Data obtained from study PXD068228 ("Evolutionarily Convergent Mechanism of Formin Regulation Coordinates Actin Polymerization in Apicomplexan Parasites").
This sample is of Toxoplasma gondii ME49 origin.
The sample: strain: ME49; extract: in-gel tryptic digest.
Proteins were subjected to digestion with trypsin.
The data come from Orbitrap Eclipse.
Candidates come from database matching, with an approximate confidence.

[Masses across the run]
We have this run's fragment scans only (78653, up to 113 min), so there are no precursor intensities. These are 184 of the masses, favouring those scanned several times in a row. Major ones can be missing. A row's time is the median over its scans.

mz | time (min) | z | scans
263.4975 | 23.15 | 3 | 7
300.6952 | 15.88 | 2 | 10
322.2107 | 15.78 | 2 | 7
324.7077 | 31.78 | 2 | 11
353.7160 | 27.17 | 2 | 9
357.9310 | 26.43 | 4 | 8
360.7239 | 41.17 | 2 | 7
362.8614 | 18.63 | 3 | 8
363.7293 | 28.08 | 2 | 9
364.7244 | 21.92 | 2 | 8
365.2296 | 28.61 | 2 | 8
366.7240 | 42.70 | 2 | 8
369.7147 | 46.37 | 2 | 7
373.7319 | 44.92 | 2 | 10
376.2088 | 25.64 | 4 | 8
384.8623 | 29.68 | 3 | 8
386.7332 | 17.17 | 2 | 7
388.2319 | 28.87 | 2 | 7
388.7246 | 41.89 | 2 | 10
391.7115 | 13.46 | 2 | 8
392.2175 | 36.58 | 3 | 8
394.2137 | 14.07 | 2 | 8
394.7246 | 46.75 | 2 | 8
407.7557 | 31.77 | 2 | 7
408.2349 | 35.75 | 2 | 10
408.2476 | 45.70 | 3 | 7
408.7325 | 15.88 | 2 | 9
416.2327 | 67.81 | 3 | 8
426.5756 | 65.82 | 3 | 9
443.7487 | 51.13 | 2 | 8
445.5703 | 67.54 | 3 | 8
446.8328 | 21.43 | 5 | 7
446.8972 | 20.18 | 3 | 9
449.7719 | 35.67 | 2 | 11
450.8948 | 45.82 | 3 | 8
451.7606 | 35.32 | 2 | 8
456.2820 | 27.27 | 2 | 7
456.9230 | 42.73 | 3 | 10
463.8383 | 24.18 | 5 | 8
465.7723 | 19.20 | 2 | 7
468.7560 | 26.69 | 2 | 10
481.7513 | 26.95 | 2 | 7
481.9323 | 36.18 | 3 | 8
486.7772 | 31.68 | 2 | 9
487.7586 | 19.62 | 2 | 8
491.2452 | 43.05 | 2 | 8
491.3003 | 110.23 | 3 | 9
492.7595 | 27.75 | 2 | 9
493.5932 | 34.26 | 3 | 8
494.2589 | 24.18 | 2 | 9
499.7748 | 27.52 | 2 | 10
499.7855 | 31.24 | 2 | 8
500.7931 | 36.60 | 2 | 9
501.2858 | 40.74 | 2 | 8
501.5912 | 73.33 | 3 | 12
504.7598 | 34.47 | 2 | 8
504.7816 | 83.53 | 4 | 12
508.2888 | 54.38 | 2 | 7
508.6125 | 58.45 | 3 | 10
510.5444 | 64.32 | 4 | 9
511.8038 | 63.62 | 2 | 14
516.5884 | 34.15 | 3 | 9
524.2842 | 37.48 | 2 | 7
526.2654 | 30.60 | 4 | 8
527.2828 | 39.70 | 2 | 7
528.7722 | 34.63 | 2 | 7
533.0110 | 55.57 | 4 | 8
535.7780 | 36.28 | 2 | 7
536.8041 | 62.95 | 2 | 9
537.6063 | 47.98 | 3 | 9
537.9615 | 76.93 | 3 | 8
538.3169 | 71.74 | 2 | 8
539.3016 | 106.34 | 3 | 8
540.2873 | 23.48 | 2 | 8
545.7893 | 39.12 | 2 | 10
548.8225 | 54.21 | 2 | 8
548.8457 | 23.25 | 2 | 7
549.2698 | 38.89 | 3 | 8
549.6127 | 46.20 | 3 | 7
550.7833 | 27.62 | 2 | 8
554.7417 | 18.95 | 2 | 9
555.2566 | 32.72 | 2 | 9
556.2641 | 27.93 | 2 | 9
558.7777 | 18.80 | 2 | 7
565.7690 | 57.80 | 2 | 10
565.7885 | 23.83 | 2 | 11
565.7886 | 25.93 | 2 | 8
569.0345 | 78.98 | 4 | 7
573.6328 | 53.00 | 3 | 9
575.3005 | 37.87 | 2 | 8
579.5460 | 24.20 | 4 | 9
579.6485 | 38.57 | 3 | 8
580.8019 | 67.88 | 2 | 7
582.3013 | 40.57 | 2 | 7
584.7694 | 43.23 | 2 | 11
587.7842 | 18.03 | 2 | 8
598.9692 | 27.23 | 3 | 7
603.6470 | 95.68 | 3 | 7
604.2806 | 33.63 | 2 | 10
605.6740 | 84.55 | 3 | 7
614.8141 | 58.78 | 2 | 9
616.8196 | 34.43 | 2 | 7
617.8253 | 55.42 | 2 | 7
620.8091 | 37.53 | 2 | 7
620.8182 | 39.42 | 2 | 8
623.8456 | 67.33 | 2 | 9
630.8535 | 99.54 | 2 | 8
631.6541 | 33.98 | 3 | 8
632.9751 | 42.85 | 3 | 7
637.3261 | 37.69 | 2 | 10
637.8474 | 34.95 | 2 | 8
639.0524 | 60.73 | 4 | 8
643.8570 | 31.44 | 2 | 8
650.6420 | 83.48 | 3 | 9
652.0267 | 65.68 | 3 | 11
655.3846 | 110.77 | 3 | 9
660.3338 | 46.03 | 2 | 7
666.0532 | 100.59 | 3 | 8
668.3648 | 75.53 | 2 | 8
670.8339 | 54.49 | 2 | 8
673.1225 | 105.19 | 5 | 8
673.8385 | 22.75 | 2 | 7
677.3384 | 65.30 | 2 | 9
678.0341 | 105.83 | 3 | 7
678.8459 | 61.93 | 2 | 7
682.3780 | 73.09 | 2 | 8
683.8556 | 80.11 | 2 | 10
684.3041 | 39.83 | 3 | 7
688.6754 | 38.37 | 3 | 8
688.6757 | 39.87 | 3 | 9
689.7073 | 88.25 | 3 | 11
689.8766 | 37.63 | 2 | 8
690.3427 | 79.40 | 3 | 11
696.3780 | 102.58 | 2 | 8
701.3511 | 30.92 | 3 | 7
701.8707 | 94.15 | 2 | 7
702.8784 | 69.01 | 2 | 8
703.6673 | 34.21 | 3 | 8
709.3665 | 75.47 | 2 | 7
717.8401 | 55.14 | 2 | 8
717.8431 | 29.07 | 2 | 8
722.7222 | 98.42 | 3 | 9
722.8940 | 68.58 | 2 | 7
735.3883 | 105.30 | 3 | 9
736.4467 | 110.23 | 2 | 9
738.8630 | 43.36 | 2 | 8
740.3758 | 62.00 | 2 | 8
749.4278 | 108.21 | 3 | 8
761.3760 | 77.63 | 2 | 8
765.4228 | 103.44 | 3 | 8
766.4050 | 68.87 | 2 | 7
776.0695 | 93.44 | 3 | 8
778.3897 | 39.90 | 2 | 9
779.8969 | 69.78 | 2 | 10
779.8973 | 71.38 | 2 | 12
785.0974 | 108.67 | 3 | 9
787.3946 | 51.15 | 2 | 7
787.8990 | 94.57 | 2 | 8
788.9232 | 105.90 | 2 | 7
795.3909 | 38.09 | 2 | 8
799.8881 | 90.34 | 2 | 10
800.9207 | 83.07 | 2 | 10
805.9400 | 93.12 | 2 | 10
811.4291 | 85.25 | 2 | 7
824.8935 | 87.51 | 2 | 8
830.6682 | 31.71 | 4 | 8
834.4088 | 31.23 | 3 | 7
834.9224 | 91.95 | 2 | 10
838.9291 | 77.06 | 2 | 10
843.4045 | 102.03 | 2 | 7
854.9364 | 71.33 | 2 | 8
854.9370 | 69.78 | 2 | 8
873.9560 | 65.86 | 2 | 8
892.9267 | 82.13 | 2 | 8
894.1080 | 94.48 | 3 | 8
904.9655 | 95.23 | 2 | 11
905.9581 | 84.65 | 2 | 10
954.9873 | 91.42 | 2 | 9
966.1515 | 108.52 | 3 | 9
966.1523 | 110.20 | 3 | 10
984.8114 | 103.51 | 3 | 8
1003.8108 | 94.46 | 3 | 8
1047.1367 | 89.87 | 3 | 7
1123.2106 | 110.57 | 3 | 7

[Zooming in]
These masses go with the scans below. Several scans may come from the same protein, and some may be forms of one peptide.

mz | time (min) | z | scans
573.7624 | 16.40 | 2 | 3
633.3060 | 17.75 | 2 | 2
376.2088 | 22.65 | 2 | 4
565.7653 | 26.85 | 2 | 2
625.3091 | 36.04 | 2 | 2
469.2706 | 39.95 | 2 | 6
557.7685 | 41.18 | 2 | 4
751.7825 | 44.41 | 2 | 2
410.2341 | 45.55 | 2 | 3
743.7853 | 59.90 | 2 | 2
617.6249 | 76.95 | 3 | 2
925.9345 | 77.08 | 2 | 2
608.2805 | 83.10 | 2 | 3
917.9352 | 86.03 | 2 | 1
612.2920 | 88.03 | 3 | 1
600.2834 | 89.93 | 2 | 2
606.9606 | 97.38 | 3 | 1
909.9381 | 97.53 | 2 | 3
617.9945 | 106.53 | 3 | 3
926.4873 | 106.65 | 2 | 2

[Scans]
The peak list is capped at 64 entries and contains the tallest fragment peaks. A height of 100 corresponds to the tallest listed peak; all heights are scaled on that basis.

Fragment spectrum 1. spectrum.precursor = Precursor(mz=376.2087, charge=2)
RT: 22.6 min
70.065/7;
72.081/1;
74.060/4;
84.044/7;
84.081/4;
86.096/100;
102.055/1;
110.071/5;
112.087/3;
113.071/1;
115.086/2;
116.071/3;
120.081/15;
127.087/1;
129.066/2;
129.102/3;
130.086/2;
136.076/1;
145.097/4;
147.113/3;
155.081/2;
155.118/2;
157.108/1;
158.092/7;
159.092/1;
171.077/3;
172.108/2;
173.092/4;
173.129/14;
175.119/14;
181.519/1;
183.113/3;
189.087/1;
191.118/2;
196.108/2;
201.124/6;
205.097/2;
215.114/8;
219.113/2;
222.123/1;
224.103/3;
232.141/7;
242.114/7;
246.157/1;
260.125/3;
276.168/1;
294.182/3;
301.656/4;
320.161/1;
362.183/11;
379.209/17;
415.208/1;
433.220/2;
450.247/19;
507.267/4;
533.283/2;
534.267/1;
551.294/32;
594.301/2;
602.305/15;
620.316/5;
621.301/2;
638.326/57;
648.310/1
Leading candidate: ISTAFGR, firm, 99%
Assigned peaks:
y1 175.119
y2 232.141
y3 379.209
y4 450.247
y5 551.294
y6 638.326
b2 201.124
y1-H2O 157.108
y1-NH3 158.092
y2-NH3 215.114
y3-NH3 362.183
y4-NH3 433.220
y5-H2O 533.283
y5-NH3 534.267
y6-H2O 620.316
y6-NH3 621.301
b2-H2O 183.113
a2 173.129
int(TA-CO) 145.097
int(TA-H2O) 155.081
int(ST-H2O) 171.077
int(TA) 173.092
int(ST) 189.087
int(AF-CO) 191.118
int(FG) 205.097
int(AF) 219.113
int(STA-H2O) 242.114
int(STA) 260.125
int(TAF) 320.161
immonium T 74.060
immonium L/I 86.096
immonium R-NH3 112.087
immonium F 120.081

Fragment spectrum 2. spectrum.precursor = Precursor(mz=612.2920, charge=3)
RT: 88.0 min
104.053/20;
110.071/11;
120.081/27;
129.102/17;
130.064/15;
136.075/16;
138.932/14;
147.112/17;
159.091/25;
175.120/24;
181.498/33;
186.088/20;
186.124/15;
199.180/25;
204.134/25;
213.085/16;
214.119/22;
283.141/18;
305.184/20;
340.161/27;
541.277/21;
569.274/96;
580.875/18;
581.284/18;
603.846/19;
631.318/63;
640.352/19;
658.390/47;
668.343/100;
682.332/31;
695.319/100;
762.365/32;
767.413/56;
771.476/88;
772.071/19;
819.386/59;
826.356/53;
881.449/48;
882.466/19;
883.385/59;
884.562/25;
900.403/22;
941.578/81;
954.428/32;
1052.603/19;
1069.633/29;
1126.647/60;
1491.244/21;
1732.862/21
Leading candidate: VPDWAVVNAGMGM[Oxidation]WTGK, firm, 99%
Assigned peaks:
y1 147.112
y2 204.134
y3 305.184
y6 695.319
y7 826.356
y8 883.385
y9 954.428
y14^2 762.365
b5 569.274
b6 668.343
b7 767.413
b8 881.449
y1-H2O 129.102
y2-H2O 186.124
y6-CH4SO 631.318
y8-CH4SO 819.386
a5 541.277
a6 640.352
int(NA) 186.088
int(VN) 214.119
immonium M 104.053
immonium W 159.091

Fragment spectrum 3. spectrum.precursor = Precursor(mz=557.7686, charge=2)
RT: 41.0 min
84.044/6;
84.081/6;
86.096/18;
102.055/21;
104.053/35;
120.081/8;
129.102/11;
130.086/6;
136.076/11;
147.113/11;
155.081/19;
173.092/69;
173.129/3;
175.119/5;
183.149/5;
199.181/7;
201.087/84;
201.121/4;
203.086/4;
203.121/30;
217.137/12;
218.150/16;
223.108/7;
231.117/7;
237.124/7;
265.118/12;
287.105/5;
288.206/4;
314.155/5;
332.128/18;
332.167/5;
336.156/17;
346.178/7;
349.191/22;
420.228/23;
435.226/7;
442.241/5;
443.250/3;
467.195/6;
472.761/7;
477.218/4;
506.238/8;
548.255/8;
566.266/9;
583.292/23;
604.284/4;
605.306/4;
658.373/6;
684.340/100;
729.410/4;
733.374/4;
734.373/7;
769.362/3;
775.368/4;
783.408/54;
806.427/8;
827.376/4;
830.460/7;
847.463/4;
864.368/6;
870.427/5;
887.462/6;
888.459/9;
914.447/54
Leading candidate: AEMVTYAMAK, firm, 99%
Assigned peaks:
y1 147.113
y2 218.150
y3 349.191
y4 420.228
y5 583.292
y6 684.340
y7 783.408
y8 914.447
b2 201.087
b3 332.128
y1-H2O 129.102
y1-NH3 130.086
y2-NH3 201.121
y3-NH3 332.167
y5-NH3 566.266
a2 173.092
int(AM) 203.086
int(MV-CO) 203.121
int(MV) 231.117
int(TY-CO) 237.124
int(TY) 265.118
int(TYA) 336.156
int(VTYA) 435.226
int(TYAM) 467.195
immonium E-H2O 84.044
immonium K-NH3 84.081
immonium E 102.055
immonium M 104.053
immonium Y 136.076

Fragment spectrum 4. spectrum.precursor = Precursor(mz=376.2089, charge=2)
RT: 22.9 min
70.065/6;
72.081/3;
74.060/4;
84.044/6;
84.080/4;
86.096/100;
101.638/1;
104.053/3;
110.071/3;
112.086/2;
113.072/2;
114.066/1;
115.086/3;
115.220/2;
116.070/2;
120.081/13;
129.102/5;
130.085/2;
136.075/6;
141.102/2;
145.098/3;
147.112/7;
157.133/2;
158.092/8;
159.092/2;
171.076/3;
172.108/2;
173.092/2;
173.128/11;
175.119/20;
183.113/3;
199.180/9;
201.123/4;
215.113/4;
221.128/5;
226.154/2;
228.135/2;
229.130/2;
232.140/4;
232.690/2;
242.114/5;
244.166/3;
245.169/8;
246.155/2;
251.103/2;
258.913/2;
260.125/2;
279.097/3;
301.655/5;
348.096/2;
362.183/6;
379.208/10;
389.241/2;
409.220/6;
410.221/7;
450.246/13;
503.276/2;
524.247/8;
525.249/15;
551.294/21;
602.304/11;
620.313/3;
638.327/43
Same precursor as scan 1 and at about the same time. The peaks in common include scan 1's b2, y1, y2, y3, y4, y5 and y6.
Leading candidate: ISTAFGR, firm, 99%
Assigned peaks:
y1 175.119
y2 232.140
y3 379.208
y4 450.246
y5 551.294
y6 638.327
b2 201.123
y1-NH3 158.092
y2-NH3 215.113
y3-NH3 362.183
y6-H2O 620.313
b2-H2O 183.113
a2 173.128
int(TA-CO) 145.098
int(TA) 173.092
int(STA-H2O) 242.114
int(STA) 260.125
immonium T 74.060
immonium L/I 86.096
immonium R-NH3 112.086
immonium F 120.081

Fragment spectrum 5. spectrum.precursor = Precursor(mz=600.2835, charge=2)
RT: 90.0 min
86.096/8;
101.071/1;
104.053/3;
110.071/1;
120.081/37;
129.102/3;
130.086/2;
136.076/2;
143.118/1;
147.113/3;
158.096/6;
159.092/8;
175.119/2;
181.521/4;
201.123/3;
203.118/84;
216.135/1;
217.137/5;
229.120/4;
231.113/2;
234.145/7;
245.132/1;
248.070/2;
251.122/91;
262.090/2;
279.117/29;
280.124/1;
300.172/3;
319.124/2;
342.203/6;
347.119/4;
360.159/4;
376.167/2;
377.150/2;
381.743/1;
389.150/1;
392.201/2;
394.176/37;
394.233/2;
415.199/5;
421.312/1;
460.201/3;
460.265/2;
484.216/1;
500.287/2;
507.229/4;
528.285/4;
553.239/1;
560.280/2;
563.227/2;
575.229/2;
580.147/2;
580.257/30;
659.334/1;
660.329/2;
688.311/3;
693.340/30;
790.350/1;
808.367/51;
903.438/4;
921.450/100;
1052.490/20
Leading candidate: FMLDLWC[Carbamidomethyl]SK, firm, 99%
Assigned peaks:
y1 147.113
y2 234.145
y3 394.176
y4 580.257
y5 693.340
y6 808.367
y7 921.450
y8 1052.490
b2 279.117
b3 392.201
b4 507.229
y1-H2O 129.102
y1-NH3 130.086
y2-H2O 216.135
y3-H2O 376.167
y3-NH3 377.150
y4-NH3 563.227
y6-H2O 790.350
y7-H2O 903.438
a2 251.122
int(LD-CO) 201.123
int(ML-CO) 217.137
int(LD) 229.120
int(ML) 245.132
int(C[Carbamidomethyl]S) 248.070
int(LW) 300.172
int(WC[Carbamidomethyl]-CO) 319.124
int(LDL) 342.203
int(WC[Carbamidomethyl]) 347.119
int(MLD) 360.159
int(DLW) 415.199
int(LWC[Carbamidomethyl]) 460.201
int(LDLW) 528.285
int(DLWC[Carbamidomethyl]) 575.229
immonium L/I 86.096
immonium M 104.053
immonium F 120.081
immonium W 159.092

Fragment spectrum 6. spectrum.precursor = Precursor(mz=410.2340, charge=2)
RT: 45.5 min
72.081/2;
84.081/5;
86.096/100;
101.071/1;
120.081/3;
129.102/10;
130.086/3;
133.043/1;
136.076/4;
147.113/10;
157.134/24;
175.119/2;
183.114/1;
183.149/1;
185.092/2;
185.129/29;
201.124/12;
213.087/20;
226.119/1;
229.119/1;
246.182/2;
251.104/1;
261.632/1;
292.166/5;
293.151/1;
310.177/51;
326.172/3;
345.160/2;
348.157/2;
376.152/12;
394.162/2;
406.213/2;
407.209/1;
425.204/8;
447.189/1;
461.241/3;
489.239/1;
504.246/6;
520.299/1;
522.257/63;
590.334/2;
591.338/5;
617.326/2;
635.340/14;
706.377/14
Leading candidate: IAIPDYK, firm, 99%
Assigned peaks:
y1 147.113
y2 310.177
y3 425.204
y4 522.257
y4^2 261.632
y5 635.340
y6 706.377
b2 185.129
y1-H2O 129.102
y1-NH3 130.086
y2-H2O 292.166
y2-NH3 293.151
y4-H2O 504.246
y5-H2O 617.326
a2 157.134
int(PD-CO) 185.092
int(PD) 213.087
int(IPD) 326.172
int(PDY) 376.152
int(IPDY) 489.239
immonium K-NH3 84.081
immonium L/I 86.096
immonium Y 136.076

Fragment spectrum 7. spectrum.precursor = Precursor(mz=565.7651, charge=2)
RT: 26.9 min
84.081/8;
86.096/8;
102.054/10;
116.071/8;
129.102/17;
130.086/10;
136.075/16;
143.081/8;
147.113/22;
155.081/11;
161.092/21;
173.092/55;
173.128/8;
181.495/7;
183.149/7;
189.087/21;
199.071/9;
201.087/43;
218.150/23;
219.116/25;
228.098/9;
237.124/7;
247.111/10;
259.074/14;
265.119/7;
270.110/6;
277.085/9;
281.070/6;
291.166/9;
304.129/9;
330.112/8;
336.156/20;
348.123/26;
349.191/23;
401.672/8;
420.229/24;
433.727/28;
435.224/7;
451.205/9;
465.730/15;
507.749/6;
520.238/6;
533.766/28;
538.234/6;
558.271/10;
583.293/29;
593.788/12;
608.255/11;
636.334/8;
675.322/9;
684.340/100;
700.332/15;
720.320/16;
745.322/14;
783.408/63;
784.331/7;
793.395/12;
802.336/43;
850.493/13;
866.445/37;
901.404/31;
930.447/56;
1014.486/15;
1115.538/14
Compared with scan 3, the neutral mass is about 15.99 Da heavier. The peaks in common include that scan's b2, y1, y2, y3, y4, y5, y6 and y7. Shifted by that mass: that scan's b3 to 348.123, y8 to 930.447.
Leading candidate: AEM[Oxidation]VTYAMAK, firm, 99%
Assigned peaks:
y1 147.113
y2 218.150
y3 349.191
y4 420.229
y5 583.293
y6 684.340
y7 783.408
y8 930.447
y8^2 465.730
b2 201.087
b3 348.123
y1-H2O 129.102
y1-NH3 130.086
y8-CH4SO 866.445
y8-CH4SO^2 433.727
b3-H2O 330.112
a2 173.092
precursor-CH4SO^2 533.766
int(M[Oxidation]V-CO) 219.116
int(TY-CO) 237.124
int(M[Oxidation]V) 247.111
int(EM[Oxidation]-H2O) 259.074
int(TY) 265.119
int(EM[Oxidation]) 277.085
int(TYA) 336.156
int(VTYA) 435.224
immonium K-NH3 84.081
immonium E 102.054
immonium Y 136.075
Further peaks fit a co-eluting peptide: TSGTYATIVGHSDDGSK [z=3] - b2 189.087, y3 291.166, y6 608.255, y8 802.336, y9 901.404, y10 1014.486, y11 1115.538

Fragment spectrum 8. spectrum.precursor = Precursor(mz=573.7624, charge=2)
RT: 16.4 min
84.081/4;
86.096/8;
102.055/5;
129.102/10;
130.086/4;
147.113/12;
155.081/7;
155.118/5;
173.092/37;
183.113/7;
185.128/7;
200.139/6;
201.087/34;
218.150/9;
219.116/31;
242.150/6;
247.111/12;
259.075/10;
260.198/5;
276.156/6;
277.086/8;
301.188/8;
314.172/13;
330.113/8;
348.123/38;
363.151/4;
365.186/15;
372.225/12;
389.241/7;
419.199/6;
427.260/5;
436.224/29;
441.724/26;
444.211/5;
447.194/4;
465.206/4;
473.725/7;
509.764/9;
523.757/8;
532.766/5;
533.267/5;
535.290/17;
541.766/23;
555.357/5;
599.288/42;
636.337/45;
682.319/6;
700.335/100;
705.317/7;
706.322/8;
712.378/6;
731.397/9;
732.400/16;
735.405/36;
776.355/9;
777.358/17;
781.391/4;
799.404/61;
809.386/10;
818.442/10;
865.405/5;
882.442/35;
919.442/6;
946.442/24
Relative to scan 7, the neutral mass is about 15.99 Da heavier. Recurring here: scan 7's b2, b3, y1 and y2. Moved by the same mass: scan 7's y3 to 365.186, y4 to 436.224, y5 to 599.288, y6 to 700.335, y7 to 799.404.
Leading candidate: AEM[Oxidation]VTYAM[Oxidation]AK, firm, 99%
Assigned peaks:
y1 147.113
y2 218.150
y3 365.186
y4 436.224
y5 599.288
y6 700.335
y7 799.404
y8 946.442
y8^2 473.725
b2 201.087
b3 348.123
b4 447.194
y1-H2O 129.102
y1-NH3 130.086
y2-H2O 200.139
y3-CH4SO 301.188
y4-CH4SO 372.225
y4-NH3 419.199
y5-CH4SO 535.290
y6-CH4SO 636.337
y6-H2O 682.319
y7-CH4SO 735.405
y7-H2O 781.391
y8-CH4SO 882.442
y8-CH4SO^2 441.724
y8-NH3^2 465.206
b3-H2O 330.113
a2 173.092
precursor-CH4SO^2 541.766
int(M[Oxidation]V-CO) 219.116
int(M[Oxidation]V) 247.111
int(EM[Oxidation]-H2O) 259.075
int(EM[Oxidation]) 277.086
immonium K-NH3 84.081
immonium E 102.055

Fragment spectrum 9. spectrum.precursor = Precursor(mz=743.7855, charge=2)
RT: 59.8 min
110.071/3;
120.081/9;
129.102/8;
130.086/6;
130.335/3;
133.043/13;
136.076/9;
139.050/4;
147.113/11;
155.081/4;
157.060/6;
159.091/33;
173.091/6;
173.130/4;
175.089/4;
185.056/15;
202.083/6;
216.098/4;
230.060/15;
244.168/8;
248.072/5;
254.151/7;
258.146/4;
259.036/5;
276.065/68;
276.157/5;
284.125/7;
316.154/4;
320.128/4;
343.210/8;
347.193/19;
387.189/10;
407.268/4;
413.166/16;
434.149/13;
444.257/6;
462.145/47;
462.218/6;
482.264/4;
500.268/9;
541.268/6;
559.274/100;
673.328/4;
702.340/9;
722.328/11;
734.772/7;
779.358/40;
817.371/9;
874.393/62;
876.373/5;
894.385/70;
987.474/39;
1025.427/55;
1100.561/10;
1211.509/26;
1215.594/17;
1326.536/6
Leading candidate: C[Carbamidomethyl]DWMDGYPDAEK, firm, 99%
Assigned peaks:
y1 147.113
y2 276.157
y3 347.193
y4 462.218
y5 559.274
y7 779.358
y8 894.385
y9 1025.427
y10 1211.509
y11 1326.536
b2 276.065
b3 462.145
y1-H2O 129.102
y1-NH3 130.086
y2-H2O 258.146
y5-H2O 541.268
y8-H2O 876.373
a1 133.043
a2 248.072
a3 434.149
precursor-H2O^2 734.772
int(PDA) 284.125
int(PDAE) 413.166
immonium Y 136.076
immonium W 159.091
Further peaks fit a co-eluting peptide: ATVDLLGDEETPAR [z=2] - b2 173.091, y3 343.210, b4 387.189, y4 444.257, y6 702.340, y7 817.371, y8 874.393, y9 987.474, y10 1100.561, y11 1215.594

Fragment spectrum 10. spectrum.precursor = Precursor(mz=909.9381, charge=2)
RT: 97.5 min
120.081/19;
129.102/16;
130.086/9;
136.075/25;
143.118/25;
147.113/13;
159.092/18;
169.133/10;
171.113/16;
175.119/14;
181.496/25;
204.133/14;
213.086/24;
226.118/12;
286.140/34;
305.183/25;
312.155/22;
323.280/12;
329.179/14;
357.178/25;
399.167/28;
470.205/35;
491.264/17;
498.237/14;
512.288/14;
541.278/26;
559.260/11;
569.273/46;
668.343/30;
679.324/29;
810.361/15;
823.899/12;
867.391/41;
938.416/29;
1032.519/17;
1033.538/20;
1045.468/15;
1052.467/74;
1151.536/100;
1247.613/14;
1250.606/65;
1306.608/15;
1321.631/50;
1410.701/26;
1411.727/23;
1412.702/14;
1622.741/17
Against scan 2, this peptide measures about 15.99 Da lighter. Recurring here: scan 2's b5, b6, y1, y2 and y3. Moved by the same mass: that scan's y6 to 679.324, y7 to 810.361, y8 to 867.391, y9 to 938.416.
Leading candidate: VPDWAVVNAGMGMWTGK, firm, 99%
Assigned peaks:
y1 147.113
y2 204.133
y3 305.183
y4 491.264
y6 679.324
y7 810.361
y8 867.391
y9 938.416
y10 1052.467
y11 1151.536
y12 1250.606
y13 1321.631
y15 1622.741
b3 312.155
b4 498.237
b5 569.273
b6 668.343
y1-H2O 129.102
y1-NH3 130.086
a2 169.133
a5 541.278
int(AV-CO) 143.118
int(AV) 171.113
int(PD) 213.086
int(PDW) 399.167
int(PDWA) 470.205
immonium W 159.092

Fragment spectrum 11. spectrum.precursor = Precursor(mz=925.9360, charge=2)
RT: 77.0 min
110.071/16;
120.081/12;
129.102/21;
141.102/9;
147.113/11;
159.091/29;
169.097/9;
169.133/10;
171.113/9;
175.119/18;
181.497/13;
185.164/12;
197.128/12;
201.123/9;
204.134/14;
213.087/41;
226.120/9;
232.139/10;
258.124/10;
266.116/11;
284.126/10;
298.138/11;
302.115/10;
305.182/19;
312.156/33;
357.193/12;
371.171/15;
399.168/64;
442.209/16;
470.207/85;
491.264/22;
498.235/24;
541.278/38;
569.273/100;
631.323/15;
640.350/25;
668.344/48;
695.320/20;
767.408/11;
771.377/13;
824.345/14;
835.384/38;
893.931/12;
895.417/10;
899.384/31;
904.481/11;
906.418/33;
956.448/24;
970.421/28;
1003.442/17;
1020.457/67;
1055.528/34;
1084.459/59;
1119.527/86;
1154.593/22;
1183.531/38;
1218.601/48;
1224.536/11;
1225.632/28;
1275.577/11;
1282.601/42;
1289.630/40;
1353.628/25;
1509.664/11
Relative to scan 2, the neutral mass is about 16.00 Da heavier. The peaks in common include scan 2's b5, b6, b7, y1, y2, y3 and y6. Shifted by that mass: that scan's y8 to 899.384, y9 to 970.421.
Leading candidate: VPDWAVVNAGM[Oxidation]GM[Oxidation]WTGK, firm, 99%
Assigned peaks:
y1 147.113
y2 204.134
y3 305.182
y4 491.264
y6 695.320
y8 899.384
y9 970.421
y10 1084.459
y11 1183.531
y12 1282.601
y13 1353.628
b2 197.128
b3 312.156
b4 498.235
b5 569.273
b6 668.344
b7 767.408
y1-H2O 129.102
y6-CH4SO 631.323
y7-H2O 824.345
y8-CH4SO 835.384
y9-CH4SO 906.418
y10-CH4SO 1020.457
y11-CH4SO 1119.527
y12-CH4SO 1218.601
y13-CH4SO 1289.630
a2 169.133
a5 541.278
a6 640.350
precursor-CH4SO^2 893.931
int(WAV) 357.193
int(PDW) 399.168
int(PDWA) 470.207
immonium W 159.091

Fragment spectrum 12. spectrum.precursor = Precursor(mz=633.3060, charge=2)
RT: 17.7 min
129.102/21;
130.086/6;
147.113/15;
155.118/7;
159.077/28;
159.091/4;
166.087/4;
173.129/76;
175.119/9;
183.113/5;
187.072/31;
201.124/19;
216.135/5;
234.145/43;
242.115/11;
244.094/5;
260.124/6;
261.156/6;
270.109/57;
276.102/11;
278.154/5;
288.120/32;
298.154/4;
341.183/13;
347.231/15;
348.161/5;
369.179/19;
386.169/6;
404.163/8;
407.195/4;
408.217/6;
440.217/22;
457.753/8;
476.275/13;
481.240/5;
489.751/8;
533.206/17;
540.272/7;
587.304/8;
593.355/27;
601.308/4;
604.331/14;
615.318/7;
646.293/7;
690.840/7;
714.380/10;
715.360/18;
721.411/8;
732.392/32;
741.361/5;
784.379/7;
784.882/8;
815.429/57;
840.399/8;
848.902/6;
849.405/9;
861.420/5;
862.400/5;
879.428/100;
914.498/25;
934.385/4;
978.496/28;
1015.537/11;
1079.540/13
Leading candidate: DATVM[Oxidation]QQEISK, firm, 99%
Assigned peaks:
y1 147.113
y2 234.145
y3 347.231
y4 476.275
y5 604.331
y6 732.392
y7 879.428
y7^2 440.217
y8 978.496
y8^2 489.751
y9 1079.540
y9^2 540.272
b2 187.072
b3 288.120
y1-H2O 129.102
y1-NH3 130.086
y2-H2O 216.135
y5-NH3 587.304
y6-H2O 714.380
y6-NH3 715.360
y7-CH4SO 815.429
y7-H2O 861.420
y7-NH3 862.400
y7-CH4SO^2 408.217
y8-CH4SO 914.498
y8-CH4SO^2 457.753
y8-NH3^2 481.240
b3-H2O 270.109
b4-H2O 369.179
a2 159.077
a3 260.124
precursor-CH4SO^2 601.308
int(TV-CO) 173.129
int(TV-H2O) 183.113
int(TV) 201.124
int(M[Oxidation]Q) 276.102
int(TVM[Oxidation]) 348.161
int(QQE) 386.169
int(M[Oxidation]QQ) 404.163
int(M[Oxidation]QQE) 533.206

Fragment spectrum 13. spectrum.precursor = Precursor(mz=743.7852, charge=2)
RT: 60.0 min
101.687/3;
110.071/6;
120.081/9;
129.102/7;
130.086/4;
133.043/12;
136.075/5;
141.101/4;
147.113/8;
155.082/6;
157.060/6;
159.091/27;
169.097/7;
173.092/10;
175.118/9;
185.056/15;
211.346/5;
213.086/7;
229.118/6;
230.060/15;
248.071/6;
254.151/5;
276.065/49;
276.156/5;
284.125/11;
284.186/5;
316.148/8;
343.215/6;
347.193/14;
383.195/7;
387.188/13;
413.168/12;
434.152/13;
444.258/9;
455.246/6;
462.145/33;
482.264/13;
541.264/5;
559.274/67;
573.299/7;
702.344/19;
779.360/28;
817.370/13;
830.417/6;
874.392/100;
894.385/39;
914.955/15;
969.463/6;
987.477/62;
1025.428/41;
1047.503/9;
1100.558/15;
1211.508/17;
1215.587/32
The same precursor as scan 9 and at about the same time. Shared peaks include scan 9's y1, y2, y3, y5, y7, y8, y9 and y10.
Leading candidate: C[Carbamidomethyl]DWMDGYPDAEK, firm, 99%
Assigned peaks:
y1 147.113
y2 276.156
y3 347.193
y5 559.274
y7 779.360
y8 894.385
y9 1025.428
y10 1211.508
b2 276.065
b3 462.145
y1-H2O 129.102
y1-NH3 130.086
y5-H2O 541.264
a1 133.043
a2 248.071
a3 434.152
int(PD) 213.086
int(PDA) 284.125
int(PDAE) 413.168
immonium Y 136.075
immonium W 159.091
Further peaks fit a co-eluting peptide: ATVDLLGDEETPAR [z=2] - b2 173.092, y1 175.118, b4 387.188, y4 444.258, y5 573.299, y6 702.344, y7 817.370, y8 874.392, y9 987.477, y10 1100.558, y11 1215.587

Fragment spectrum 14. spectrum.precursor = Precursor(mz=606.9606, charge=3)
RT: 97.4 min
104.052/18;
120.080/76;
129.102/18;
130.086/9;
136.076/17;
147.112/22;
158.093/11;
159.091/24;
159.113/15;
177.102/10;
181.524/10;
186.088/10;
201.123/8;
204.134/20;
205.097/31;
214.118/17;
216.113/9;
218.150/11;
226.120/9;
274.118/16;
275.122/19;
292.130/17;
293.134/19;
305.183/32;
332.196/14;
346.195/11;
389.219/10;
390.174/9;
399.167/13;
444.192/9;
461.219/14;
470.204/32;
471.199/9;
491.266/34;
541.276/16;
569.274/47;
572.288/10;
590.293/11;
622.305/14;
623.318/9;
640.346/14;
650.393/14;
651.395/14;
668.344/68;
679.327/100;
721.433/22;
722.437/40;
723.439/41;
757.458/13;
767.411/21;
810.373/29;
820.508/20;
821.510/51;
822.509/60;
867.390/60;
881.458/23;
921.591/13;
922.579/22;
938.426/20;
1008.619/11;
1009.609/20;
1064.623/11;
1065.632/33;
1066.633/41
Same neutral mass as scan 10, in a different charge state and at about the same time. Shared peaks include that scan's y1, y2, y3, y4, y6, y7, y8 and y9.
Leading candidate: VPDWAVVNAGMGMWTGK, firm, 99%
Assigned peaks:
y1 147.112
y2 204.134
y3 305.183
y4 491.266
y5 622.305
y6 679.327
y7 810.373
y8 867.390
y9 938.426
b5 569.274
b6 668.344
b7 767.411
b8 881.458
y1-H2O 129.102
y1-NH3 130.086
a5 541.276
a6 640.346
int(PDW) 399.167
int(PDWA) 470.204
immonium M 104.052
immonium W 159.091

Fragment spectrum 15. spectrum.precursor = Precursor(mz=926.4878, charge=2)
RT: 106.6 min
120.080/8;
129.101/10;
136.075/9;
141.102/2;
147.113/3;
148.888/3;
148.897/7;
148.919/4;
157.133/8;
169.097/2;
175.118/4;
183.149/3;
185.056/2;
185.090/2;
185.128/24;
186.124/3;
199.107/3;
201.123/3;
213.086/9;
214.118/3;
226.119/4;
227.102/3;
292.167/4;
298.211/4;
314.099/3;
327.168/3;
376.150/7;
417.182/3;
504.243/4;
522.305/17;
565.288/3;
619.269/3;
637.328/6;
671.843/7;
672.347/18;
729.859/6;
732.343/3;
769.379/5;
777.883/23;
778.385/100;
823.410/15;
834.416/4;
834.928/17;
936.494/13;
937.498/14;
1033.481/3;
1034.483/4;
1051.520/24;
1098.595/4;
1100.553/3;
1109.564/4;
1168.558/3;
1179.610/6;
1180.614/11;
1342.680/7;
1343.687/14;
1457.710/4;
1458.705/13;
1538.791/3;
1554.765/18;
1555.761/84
Compared with scan 6, this peptide measures about 1032.51 Da heavier. Shared peaks include scan 6's b2. Shifted by that mass, divided by the ion's charge: that scan's y1 to 1179.610 (y9 here), y2 to 1342.680 (y10 here), y3 to 1457.710 (y11 here), y4 to 1554.765 (y12 here), y4^2 to 777.883 (y12^2 here).
Leading candidate: IAIPDYKDLWDFSLR, firm, 99%
Assigned peaks:
y1 175.118
y4 522.305
y5 637.328
y6 823.410
y7 936.494
y8 1051.520
y9 1179.610
y10 1342.680
y10^2 671.843
y11 1457.710
y12 1554.765
y12^2 777.883
y13^2 834.416
b2 185.128
b3 298.211
y8-NH3 1034.483
y12-NH3^2 769.379
a2 157.133
int(PDY) 376.150
int(PDYK) 504.243
int(PDYKD) 619.269
immonium F 120.080
immonium Y 136.075
y7 isotope 937.498

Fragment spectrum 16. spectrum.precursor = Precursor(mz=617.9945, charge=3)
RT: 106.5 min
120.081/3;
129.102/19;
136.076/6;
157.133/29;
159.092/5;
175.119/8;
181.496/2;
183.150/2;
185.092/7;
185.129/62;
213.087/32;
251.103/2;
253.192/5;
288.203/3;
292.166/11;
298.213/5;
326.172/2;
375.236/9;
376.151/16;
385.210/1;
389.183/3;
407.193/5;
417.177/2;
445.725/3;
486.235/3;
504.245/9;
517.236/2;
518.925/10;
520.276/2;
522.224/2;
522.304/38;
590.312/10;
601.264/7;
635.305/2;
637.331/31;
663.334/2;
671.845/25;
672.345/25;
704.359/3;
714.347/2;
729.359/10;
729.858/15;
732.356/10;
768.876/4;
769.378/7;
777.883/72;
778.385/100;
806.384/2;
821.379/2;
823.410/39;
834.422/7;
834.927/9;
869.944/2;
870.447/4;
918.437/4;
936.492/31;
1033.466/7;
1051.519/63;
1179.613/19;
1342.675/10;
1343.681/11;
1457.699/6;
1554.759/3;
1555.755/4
The same neutral mass as scan 15, in a different charge state and at about the same time. Shared peaks include scan 15's y8, y9, y10, y10^2, y11, y12, y12^2 and y13^2.
Leading candidate: IAIPDYKDLWDFSLR, firm, 99%
Assigned peaks:
y1 175.119
y2 288.203
y3 375.236
y4 522.304
y5 637.331
y6 823.410
y7 936.492
y8 1051.519
y9 1179.613
y9^2 590.312
y10 1342.675
y10^2 671.845
y11 1457.699
y11^2 729.359
y12 1554.759
y12^2 777.883
y12^3 518.925
y13^2 834.422
y14^2 869.944
b2 185.129
b3 298.213
y6-NH3 806.384
y10-NH3^2 663.334
y12-H2O^2 768.876
y12-NH3^2 769.378
a2 157.133
int(PD-CO) 185.092
int(PD) 213.087
int(YK) 292.166
int(IPD) 326.172
int(PDY) 376.151
int(DYK) 407.193
int(PDYK) 504.245
int(YKDL) 520.276
int(DYKD) 522.224
int(PDYKDL) 732.356
immonium F 120.081
immonium Y 136.076
immonium W 159.092
y10^2 isotope 672.345
y11^2 isotope 729.858
y12^2 isotope 778.385
y13^2 isotope 834.927
y14^2 isotope 870.447
y10 isotope 1343.681
y12 isotope 1555.755

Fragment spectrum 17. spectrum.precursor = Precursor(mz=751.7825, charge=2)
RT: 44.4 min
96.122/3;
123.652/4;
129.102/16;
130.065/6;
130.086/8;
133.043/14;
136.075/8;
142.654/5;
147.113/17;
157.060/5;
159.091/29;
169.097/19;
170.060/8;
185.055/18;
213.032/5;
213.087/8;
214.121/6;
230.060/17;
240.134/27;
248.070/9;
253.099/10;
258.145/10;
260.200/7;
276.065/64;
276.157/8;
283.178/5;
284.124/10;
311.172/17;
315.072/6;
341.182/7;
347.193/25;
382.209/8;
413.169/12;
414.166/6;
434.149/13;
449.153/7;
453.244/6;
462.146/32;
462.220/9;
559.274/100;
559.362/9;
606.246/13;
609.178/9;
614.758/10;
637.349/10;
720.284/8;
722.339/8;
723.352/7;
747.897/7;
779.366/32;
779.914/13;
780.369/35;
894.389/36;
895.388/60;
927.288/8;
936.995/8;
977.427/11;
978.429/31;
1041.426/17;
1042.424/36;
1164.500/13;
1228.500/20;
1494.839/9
Against scan 9, this peptide measures about 15.99 Da heavier. Recurring here: that scan's b3, y1, y2, y3, y4, y5, y7 and y8. Shifted by that mass: that scan's y9 to 1041.426.
Leading candidate: C[Carbamidomethyl]DWM[Oxidation]DGYPDAEK, firm, 99%
Assigned peaks:
y1 147.113
y2 276.157
y3 347.193
y4 462.220
y5 559.274
y6 722.339
y7 779.366
y8 894.389
y9 1041.426
b2 276.065
b3 462.146
b4 609.178
y1-H2O 129.102
y1-NH3 130.086
y2-H2O 258.145
y9-CH4SO 977.427
a1 133.043
a2 248.070
a3 434.149
int(PD) 213.087
int(PDA) 284.124
int(PDAE) 413.169
int(DWM[Oxidation]) 449.153
immonium Y 136.075
immonium W 159.091

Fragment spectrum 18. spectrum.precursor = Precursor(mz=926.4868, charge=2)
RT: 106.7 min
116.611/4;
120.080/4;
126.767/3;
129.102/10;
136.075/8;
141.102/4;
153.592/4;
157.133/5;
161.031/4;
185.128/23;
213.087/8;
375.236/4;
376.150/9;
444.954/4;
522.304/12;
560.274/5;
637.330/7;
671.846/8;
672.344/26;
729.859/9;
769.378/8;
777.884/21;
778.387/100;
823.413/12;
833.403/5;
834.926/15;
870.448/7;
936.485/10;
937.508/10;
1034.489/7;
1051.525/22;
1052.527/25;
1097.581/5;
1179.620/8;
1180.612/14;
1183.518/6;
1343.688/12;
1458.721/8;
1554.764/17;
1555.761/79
Same precursor as scan 15 and at about the same time. Recurring here: scan 15's y4, y5, y6, y8, y9, y10^2, y12 and y12^2.
Leading candidate: IAIPDYKDLWDFSLR, firm, 99%
Assigned peaks:
y3 375.236
y4 522.304
y5 637.330
y6 823.413
y8 1051.525
y9 1179.620
y10^2 671.846
y12 1554.764
y12^2 777.884
b2 185.128
y8-NH3 1034.489
y12-NH3^2 769.378
a2 157.133
int(PDY) 376.150
immonium F 120.080
immonium Y 136.075
y8 isotope 1052.527

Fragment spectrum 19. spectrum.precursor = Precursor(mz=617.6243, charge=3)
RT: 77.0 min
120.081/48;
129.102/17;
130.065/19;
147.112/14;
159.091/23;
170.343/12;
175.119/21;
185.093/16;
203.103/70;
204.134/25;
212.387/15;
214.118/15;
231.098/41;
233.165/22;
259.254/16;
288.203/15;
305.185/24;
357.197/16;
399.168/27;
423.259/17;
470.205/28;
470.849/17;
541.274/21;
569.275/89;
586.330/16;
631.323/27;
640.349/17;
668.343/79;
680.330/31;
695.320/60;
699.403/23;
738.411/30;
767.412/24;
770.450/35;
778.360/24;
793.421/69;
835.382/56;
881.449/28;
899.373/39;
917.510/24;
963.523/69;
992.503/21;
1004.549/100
Same neutral mass as scan 11, at another charge and at about the same time. The peaks in common include scan 11's b5, b6, b7, y1, y2, y3, y6 and y8.
Leading candidate: VPDWAVVNAGM[Oxidation]GM[Oxidation]WTGK, firm, 99%
Assigned peaks:
y1 147.112
y2 204.134
y3 305.185
y6 695.320
y8 899.373
b5 569.275
b6 668.343
b7 767.412
b8 881.449
y1-H2O 129.102
y6-CH4SO 631.323
y7-CH4SO 778.360
y8-CH4SO 835.382
b10-NH3 992.503
a6 640.349
int(PDW) 399.168
int(PDWA) 470.205
immonium W 159.091
Further peaks fit a co-eluting peptide: TESFALYIYK [z=2] - b2 231.098, y3 423.259, y6 770.450, y7 917.510, y8 1004.549

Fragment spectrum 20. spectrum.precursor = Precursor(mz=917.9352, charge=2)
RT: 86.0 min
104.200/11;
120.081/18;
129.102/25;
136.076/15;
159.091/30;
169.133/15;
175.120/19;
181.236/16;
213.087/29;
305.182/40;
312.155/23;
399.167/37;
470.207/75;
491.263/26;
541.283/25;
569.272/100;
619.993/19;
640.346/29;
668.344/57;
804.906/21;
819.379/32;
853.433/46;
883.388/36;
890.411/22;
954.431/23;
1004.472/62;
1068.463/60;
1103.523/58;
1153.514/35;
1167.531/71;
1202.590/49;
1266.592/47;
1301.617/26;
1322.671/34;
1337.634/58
The same neutral mass as scan 2, in a different charge state, but 2 min earlier. A modification may sit on another residue here, which would move the fragments between the two sites. Recurring here: scan 2's b5, b6, y3, y8 and y9.
Leading candidate: VPDWAVVNAGM[Oxidation]GMWTGK, tentative, 60%; else VPDWAVVNAGMGM[Oxidation]WTGK, tentative, 40%
Assigned peaks for the leading candidate:
y3 305.182
y4 491.263
y8 883.388
y9 954.431
y10 1068.463
y11 1167.531
y12 1266.592
y13 1337.634
b3 312.155
b5 569.272
b6 668.344
y1-H2O 129.102
y8-CH4SO 819.379
a2 169.133
a6 640.346
int(PD) 213.087
int(PDW) 399.167
int(PDWA) 470.207
immonium W 159.091

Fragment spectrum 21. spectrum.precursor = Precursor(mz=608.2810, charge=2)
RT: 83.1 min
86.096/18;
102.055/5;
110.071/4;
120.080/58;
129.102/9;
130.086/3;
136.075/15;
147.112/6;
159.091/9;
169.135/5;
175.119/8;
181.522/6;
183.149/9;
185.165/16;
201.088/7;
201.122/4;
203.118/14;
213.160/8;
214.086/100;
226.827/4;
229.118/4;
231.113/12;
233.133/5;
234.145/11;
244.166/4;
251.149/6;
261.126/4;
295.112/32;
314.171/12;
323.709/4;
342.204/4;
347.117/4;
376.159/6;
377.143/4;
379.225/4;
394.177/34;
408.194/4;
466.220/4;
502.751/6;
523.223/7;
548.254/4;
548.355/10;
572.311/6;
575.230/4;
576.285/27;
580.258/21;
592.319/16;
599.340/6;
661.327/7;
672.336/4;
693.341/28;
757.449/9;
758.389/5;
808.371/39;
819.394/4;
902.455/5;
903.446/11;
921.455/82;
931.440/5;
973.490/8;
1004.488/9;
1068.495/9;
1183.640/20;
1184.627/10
Against scan 5, this peptide measures about 15.99 Da heavier. The peaks in common include scan 5's y1, y2, y3, y4, y5, y6 and y7. Shifted by that mass: that scan's b2 to 295.112, b3 to 408.194, b4 to 523.223, y8 to 1068.495.
Leading candidate: FM[Oxidation]LDLWC[Carbamidomethyl]SK, firm, 99%
Assigned peaks:
y1 147.112
y2 234.145
y3 394.177
y4 580.258
y5 693.341
y6 808.371
y7 921.455
y8 1068.495
b2 295.112
b3 408.194
b4 523.223
y1-H2O 129.102
y1-NH3 130.086
y3-H2O 376.159
y3-NH3 377.143
y7-H2O 903.446
y8-CH4SO 1004.488
b2-CH4SO 231.113
b5-CH4SO 572.311
b6-CH4SO 758.389
precursor-CH4SO^2 576.285
int(LD-CO) 201.122
int(LD) 229.118
int(M[Oxidation]L-CO) 233.133
int(M[Oxidation]L) 261.126
int(LDL) 342.204
int(WC[Carbamidomethyl]) 347.117
int(DLWC[Carbamidomethyl]) 575.230
immonium L/I 86.096
immonium F 120.080
immonium W 159.091

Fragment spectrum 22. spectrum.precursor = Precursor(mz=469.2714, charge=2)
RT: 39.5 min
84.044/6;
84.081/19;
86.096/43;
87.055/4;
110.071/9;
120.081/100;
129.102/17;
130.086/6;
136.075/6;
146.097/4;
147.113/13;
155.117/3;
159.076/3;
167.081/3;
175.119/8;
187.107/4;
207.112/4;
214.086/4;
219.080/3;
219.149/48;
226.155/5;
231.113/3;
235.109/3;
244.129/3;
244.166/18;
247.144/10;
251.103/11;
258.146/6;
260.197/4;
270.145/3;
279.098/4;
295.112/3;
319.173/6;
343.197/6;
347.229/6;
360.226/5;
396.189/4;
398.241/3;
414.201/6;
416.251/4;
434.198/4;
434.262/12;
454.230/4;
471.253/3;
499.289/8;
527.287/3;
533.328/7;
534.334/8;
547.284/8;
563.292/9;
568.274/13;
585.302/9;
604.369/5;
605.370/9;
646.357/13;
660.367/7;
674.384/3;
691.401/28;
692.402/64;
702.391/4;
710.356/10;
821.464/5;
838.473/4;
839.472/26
Leading candidate: VFSAVSSIK, firm, 99%
Assigned peaks:
y1 147.113
y2 260.197
y3 347.229
y4 434.262
y5 533.328
y6 604.369
y7 691.401
y8 838.473
b2 247.144
y1-H2O 129.102
y1-NH3 130.086
y4-H2O 416.251
a2 219.149
int(SA) 159.076
int(VS) 187.107
int(FS-CO) 207.112
int(FS) 235.109
int(SAV) 258.146
immonium K-NH3 84.081
immonium L/I 86.096
immonium F 120.081

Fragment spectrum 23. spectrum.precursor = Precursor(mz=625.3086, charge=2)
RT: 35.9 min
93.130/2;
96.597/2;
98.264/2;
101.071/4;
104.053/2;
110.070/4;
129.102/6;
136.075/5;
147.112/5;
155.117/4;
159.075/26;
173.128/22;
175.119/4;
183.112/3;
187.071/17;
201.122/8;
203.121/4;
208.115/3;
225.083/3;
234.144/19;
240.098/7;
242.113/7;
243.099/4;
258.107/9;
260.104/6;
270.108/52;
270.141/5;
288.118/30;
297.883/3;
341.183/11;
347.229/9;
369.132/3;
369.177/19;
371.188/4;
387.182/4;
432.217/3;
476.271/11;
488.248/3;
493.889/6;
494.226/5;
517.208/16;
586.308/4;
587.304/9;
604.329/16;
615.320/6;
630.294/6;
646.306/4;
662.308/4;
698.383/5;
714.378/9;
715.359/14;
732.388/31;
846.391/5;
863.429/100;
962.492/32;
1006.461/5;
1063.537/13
Against scan 12, this peptide measures about 15.99 Da lighter. The peaks in common include that scan's b2, b3, y1, y2, y3, y4, y5 and y6. Moved by the same mass, divided by the ion's charge: that scan's y7 to 863.429, y7^2 to 432.217, y8 to 962.492, y9 to 1063.537.
Leading candidate: DATVMQQEISK, firm, 99%
Assigned peaks:
y1 147.112
y2 234.144
y3 347.229
y4 476.271
y5 604.329
y6 732.388
y7 863.429
y7^2 432.217
y8 962.492
y9 1063.537
b2 187.071
b3 288.118
b4 387.182
y1-H2O 129.102
y5-NH3 587.304
y6-H2O 714.378
y6-NH3 715.359
y7-NH3 846.391
b3-H2O 270.108
b4-H2O 369.177
a2 159.075
int(TV-CO) 173.128
int(TV-H2O) 183.112
int(TV) 201.122
int(QE-H2O) 240.098
int(QE) 258.107
int(MQ) 260.104
int(MQQE) 517.208
immonium Q 101.071
immonium M 104.053

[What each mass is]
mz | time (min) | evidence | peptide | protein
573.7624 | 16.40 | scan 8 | AEM[Oxidation]VTYAM[Oxidation]AK | RON5
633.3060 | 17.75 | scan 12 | DATVM[Oxidation]QQEISK | RON5
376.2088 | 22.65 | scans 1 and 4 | ISTAFGR | RON5
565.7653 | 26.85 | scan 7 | AEM[Oxidation]VTYAMAK | RON5
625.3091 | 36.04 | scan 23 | DATVMQQEISK | RON5
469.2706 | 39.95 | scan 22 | VFSAVSSIK | RON5
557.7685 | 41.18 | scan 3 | AEMVTYAMAK | RON5
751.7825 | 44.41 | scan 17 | C[Carbamidomethyl]DWM[Oxidation]DGYPDAEK | RON5
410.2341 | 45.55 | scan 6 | IAIPDYK | RON5
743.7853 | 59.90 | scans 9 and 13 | C[Carbamidomethyl]DWMDGYPDAEK | RON5
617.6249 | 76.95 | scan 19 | VPDWAVVNAGM[Oxidation]GM[Oxidation]WTGK | RON5
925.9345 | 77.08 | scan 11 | VPDWAVVNAGM[Oxidation]GM[Oxidation]WTGK | RON5
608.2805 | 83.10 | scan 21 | FM[Oxidation]LDLWC[Carbamidomethyl]SK | RON5
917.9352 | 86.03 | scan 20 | VPDWAVVNAGM[Oxidation]GMWTGK (site uncertain) | RON5
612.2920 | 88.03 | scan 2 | VPDWAVVNAGMGM[Oxidation]WTGK | RON5
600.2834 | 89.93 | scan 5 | FMLDLWC[Carbamidomethyl]SK | RON5
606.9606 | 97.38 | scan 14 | VPDWAVVNAGMGMWTGK | RON5
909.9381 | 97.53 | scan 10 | VPDWAVVNAGMGMWTGK | RON5
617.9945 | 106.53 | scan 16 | IAIPDYKDLWDFSLR | RON5
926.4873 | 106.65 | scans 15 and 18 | IAIPDYKDLWDFSLR | RON5

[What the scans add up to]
- Scans 1, 2, 3, 4, 5, 6, 7, 8, 9, 10, 11, 12, 13, 14, 15, 16, 17, 18, 19, 20, 21, 22 and 23: 9 peptides of Rhoptry neck protein RON5 (RON5, S8ERS3). These scans cover residues 1347-1355, 1371-1417, 1423-1432, 1468-1474 and 1482-1498 of its 1702 residues.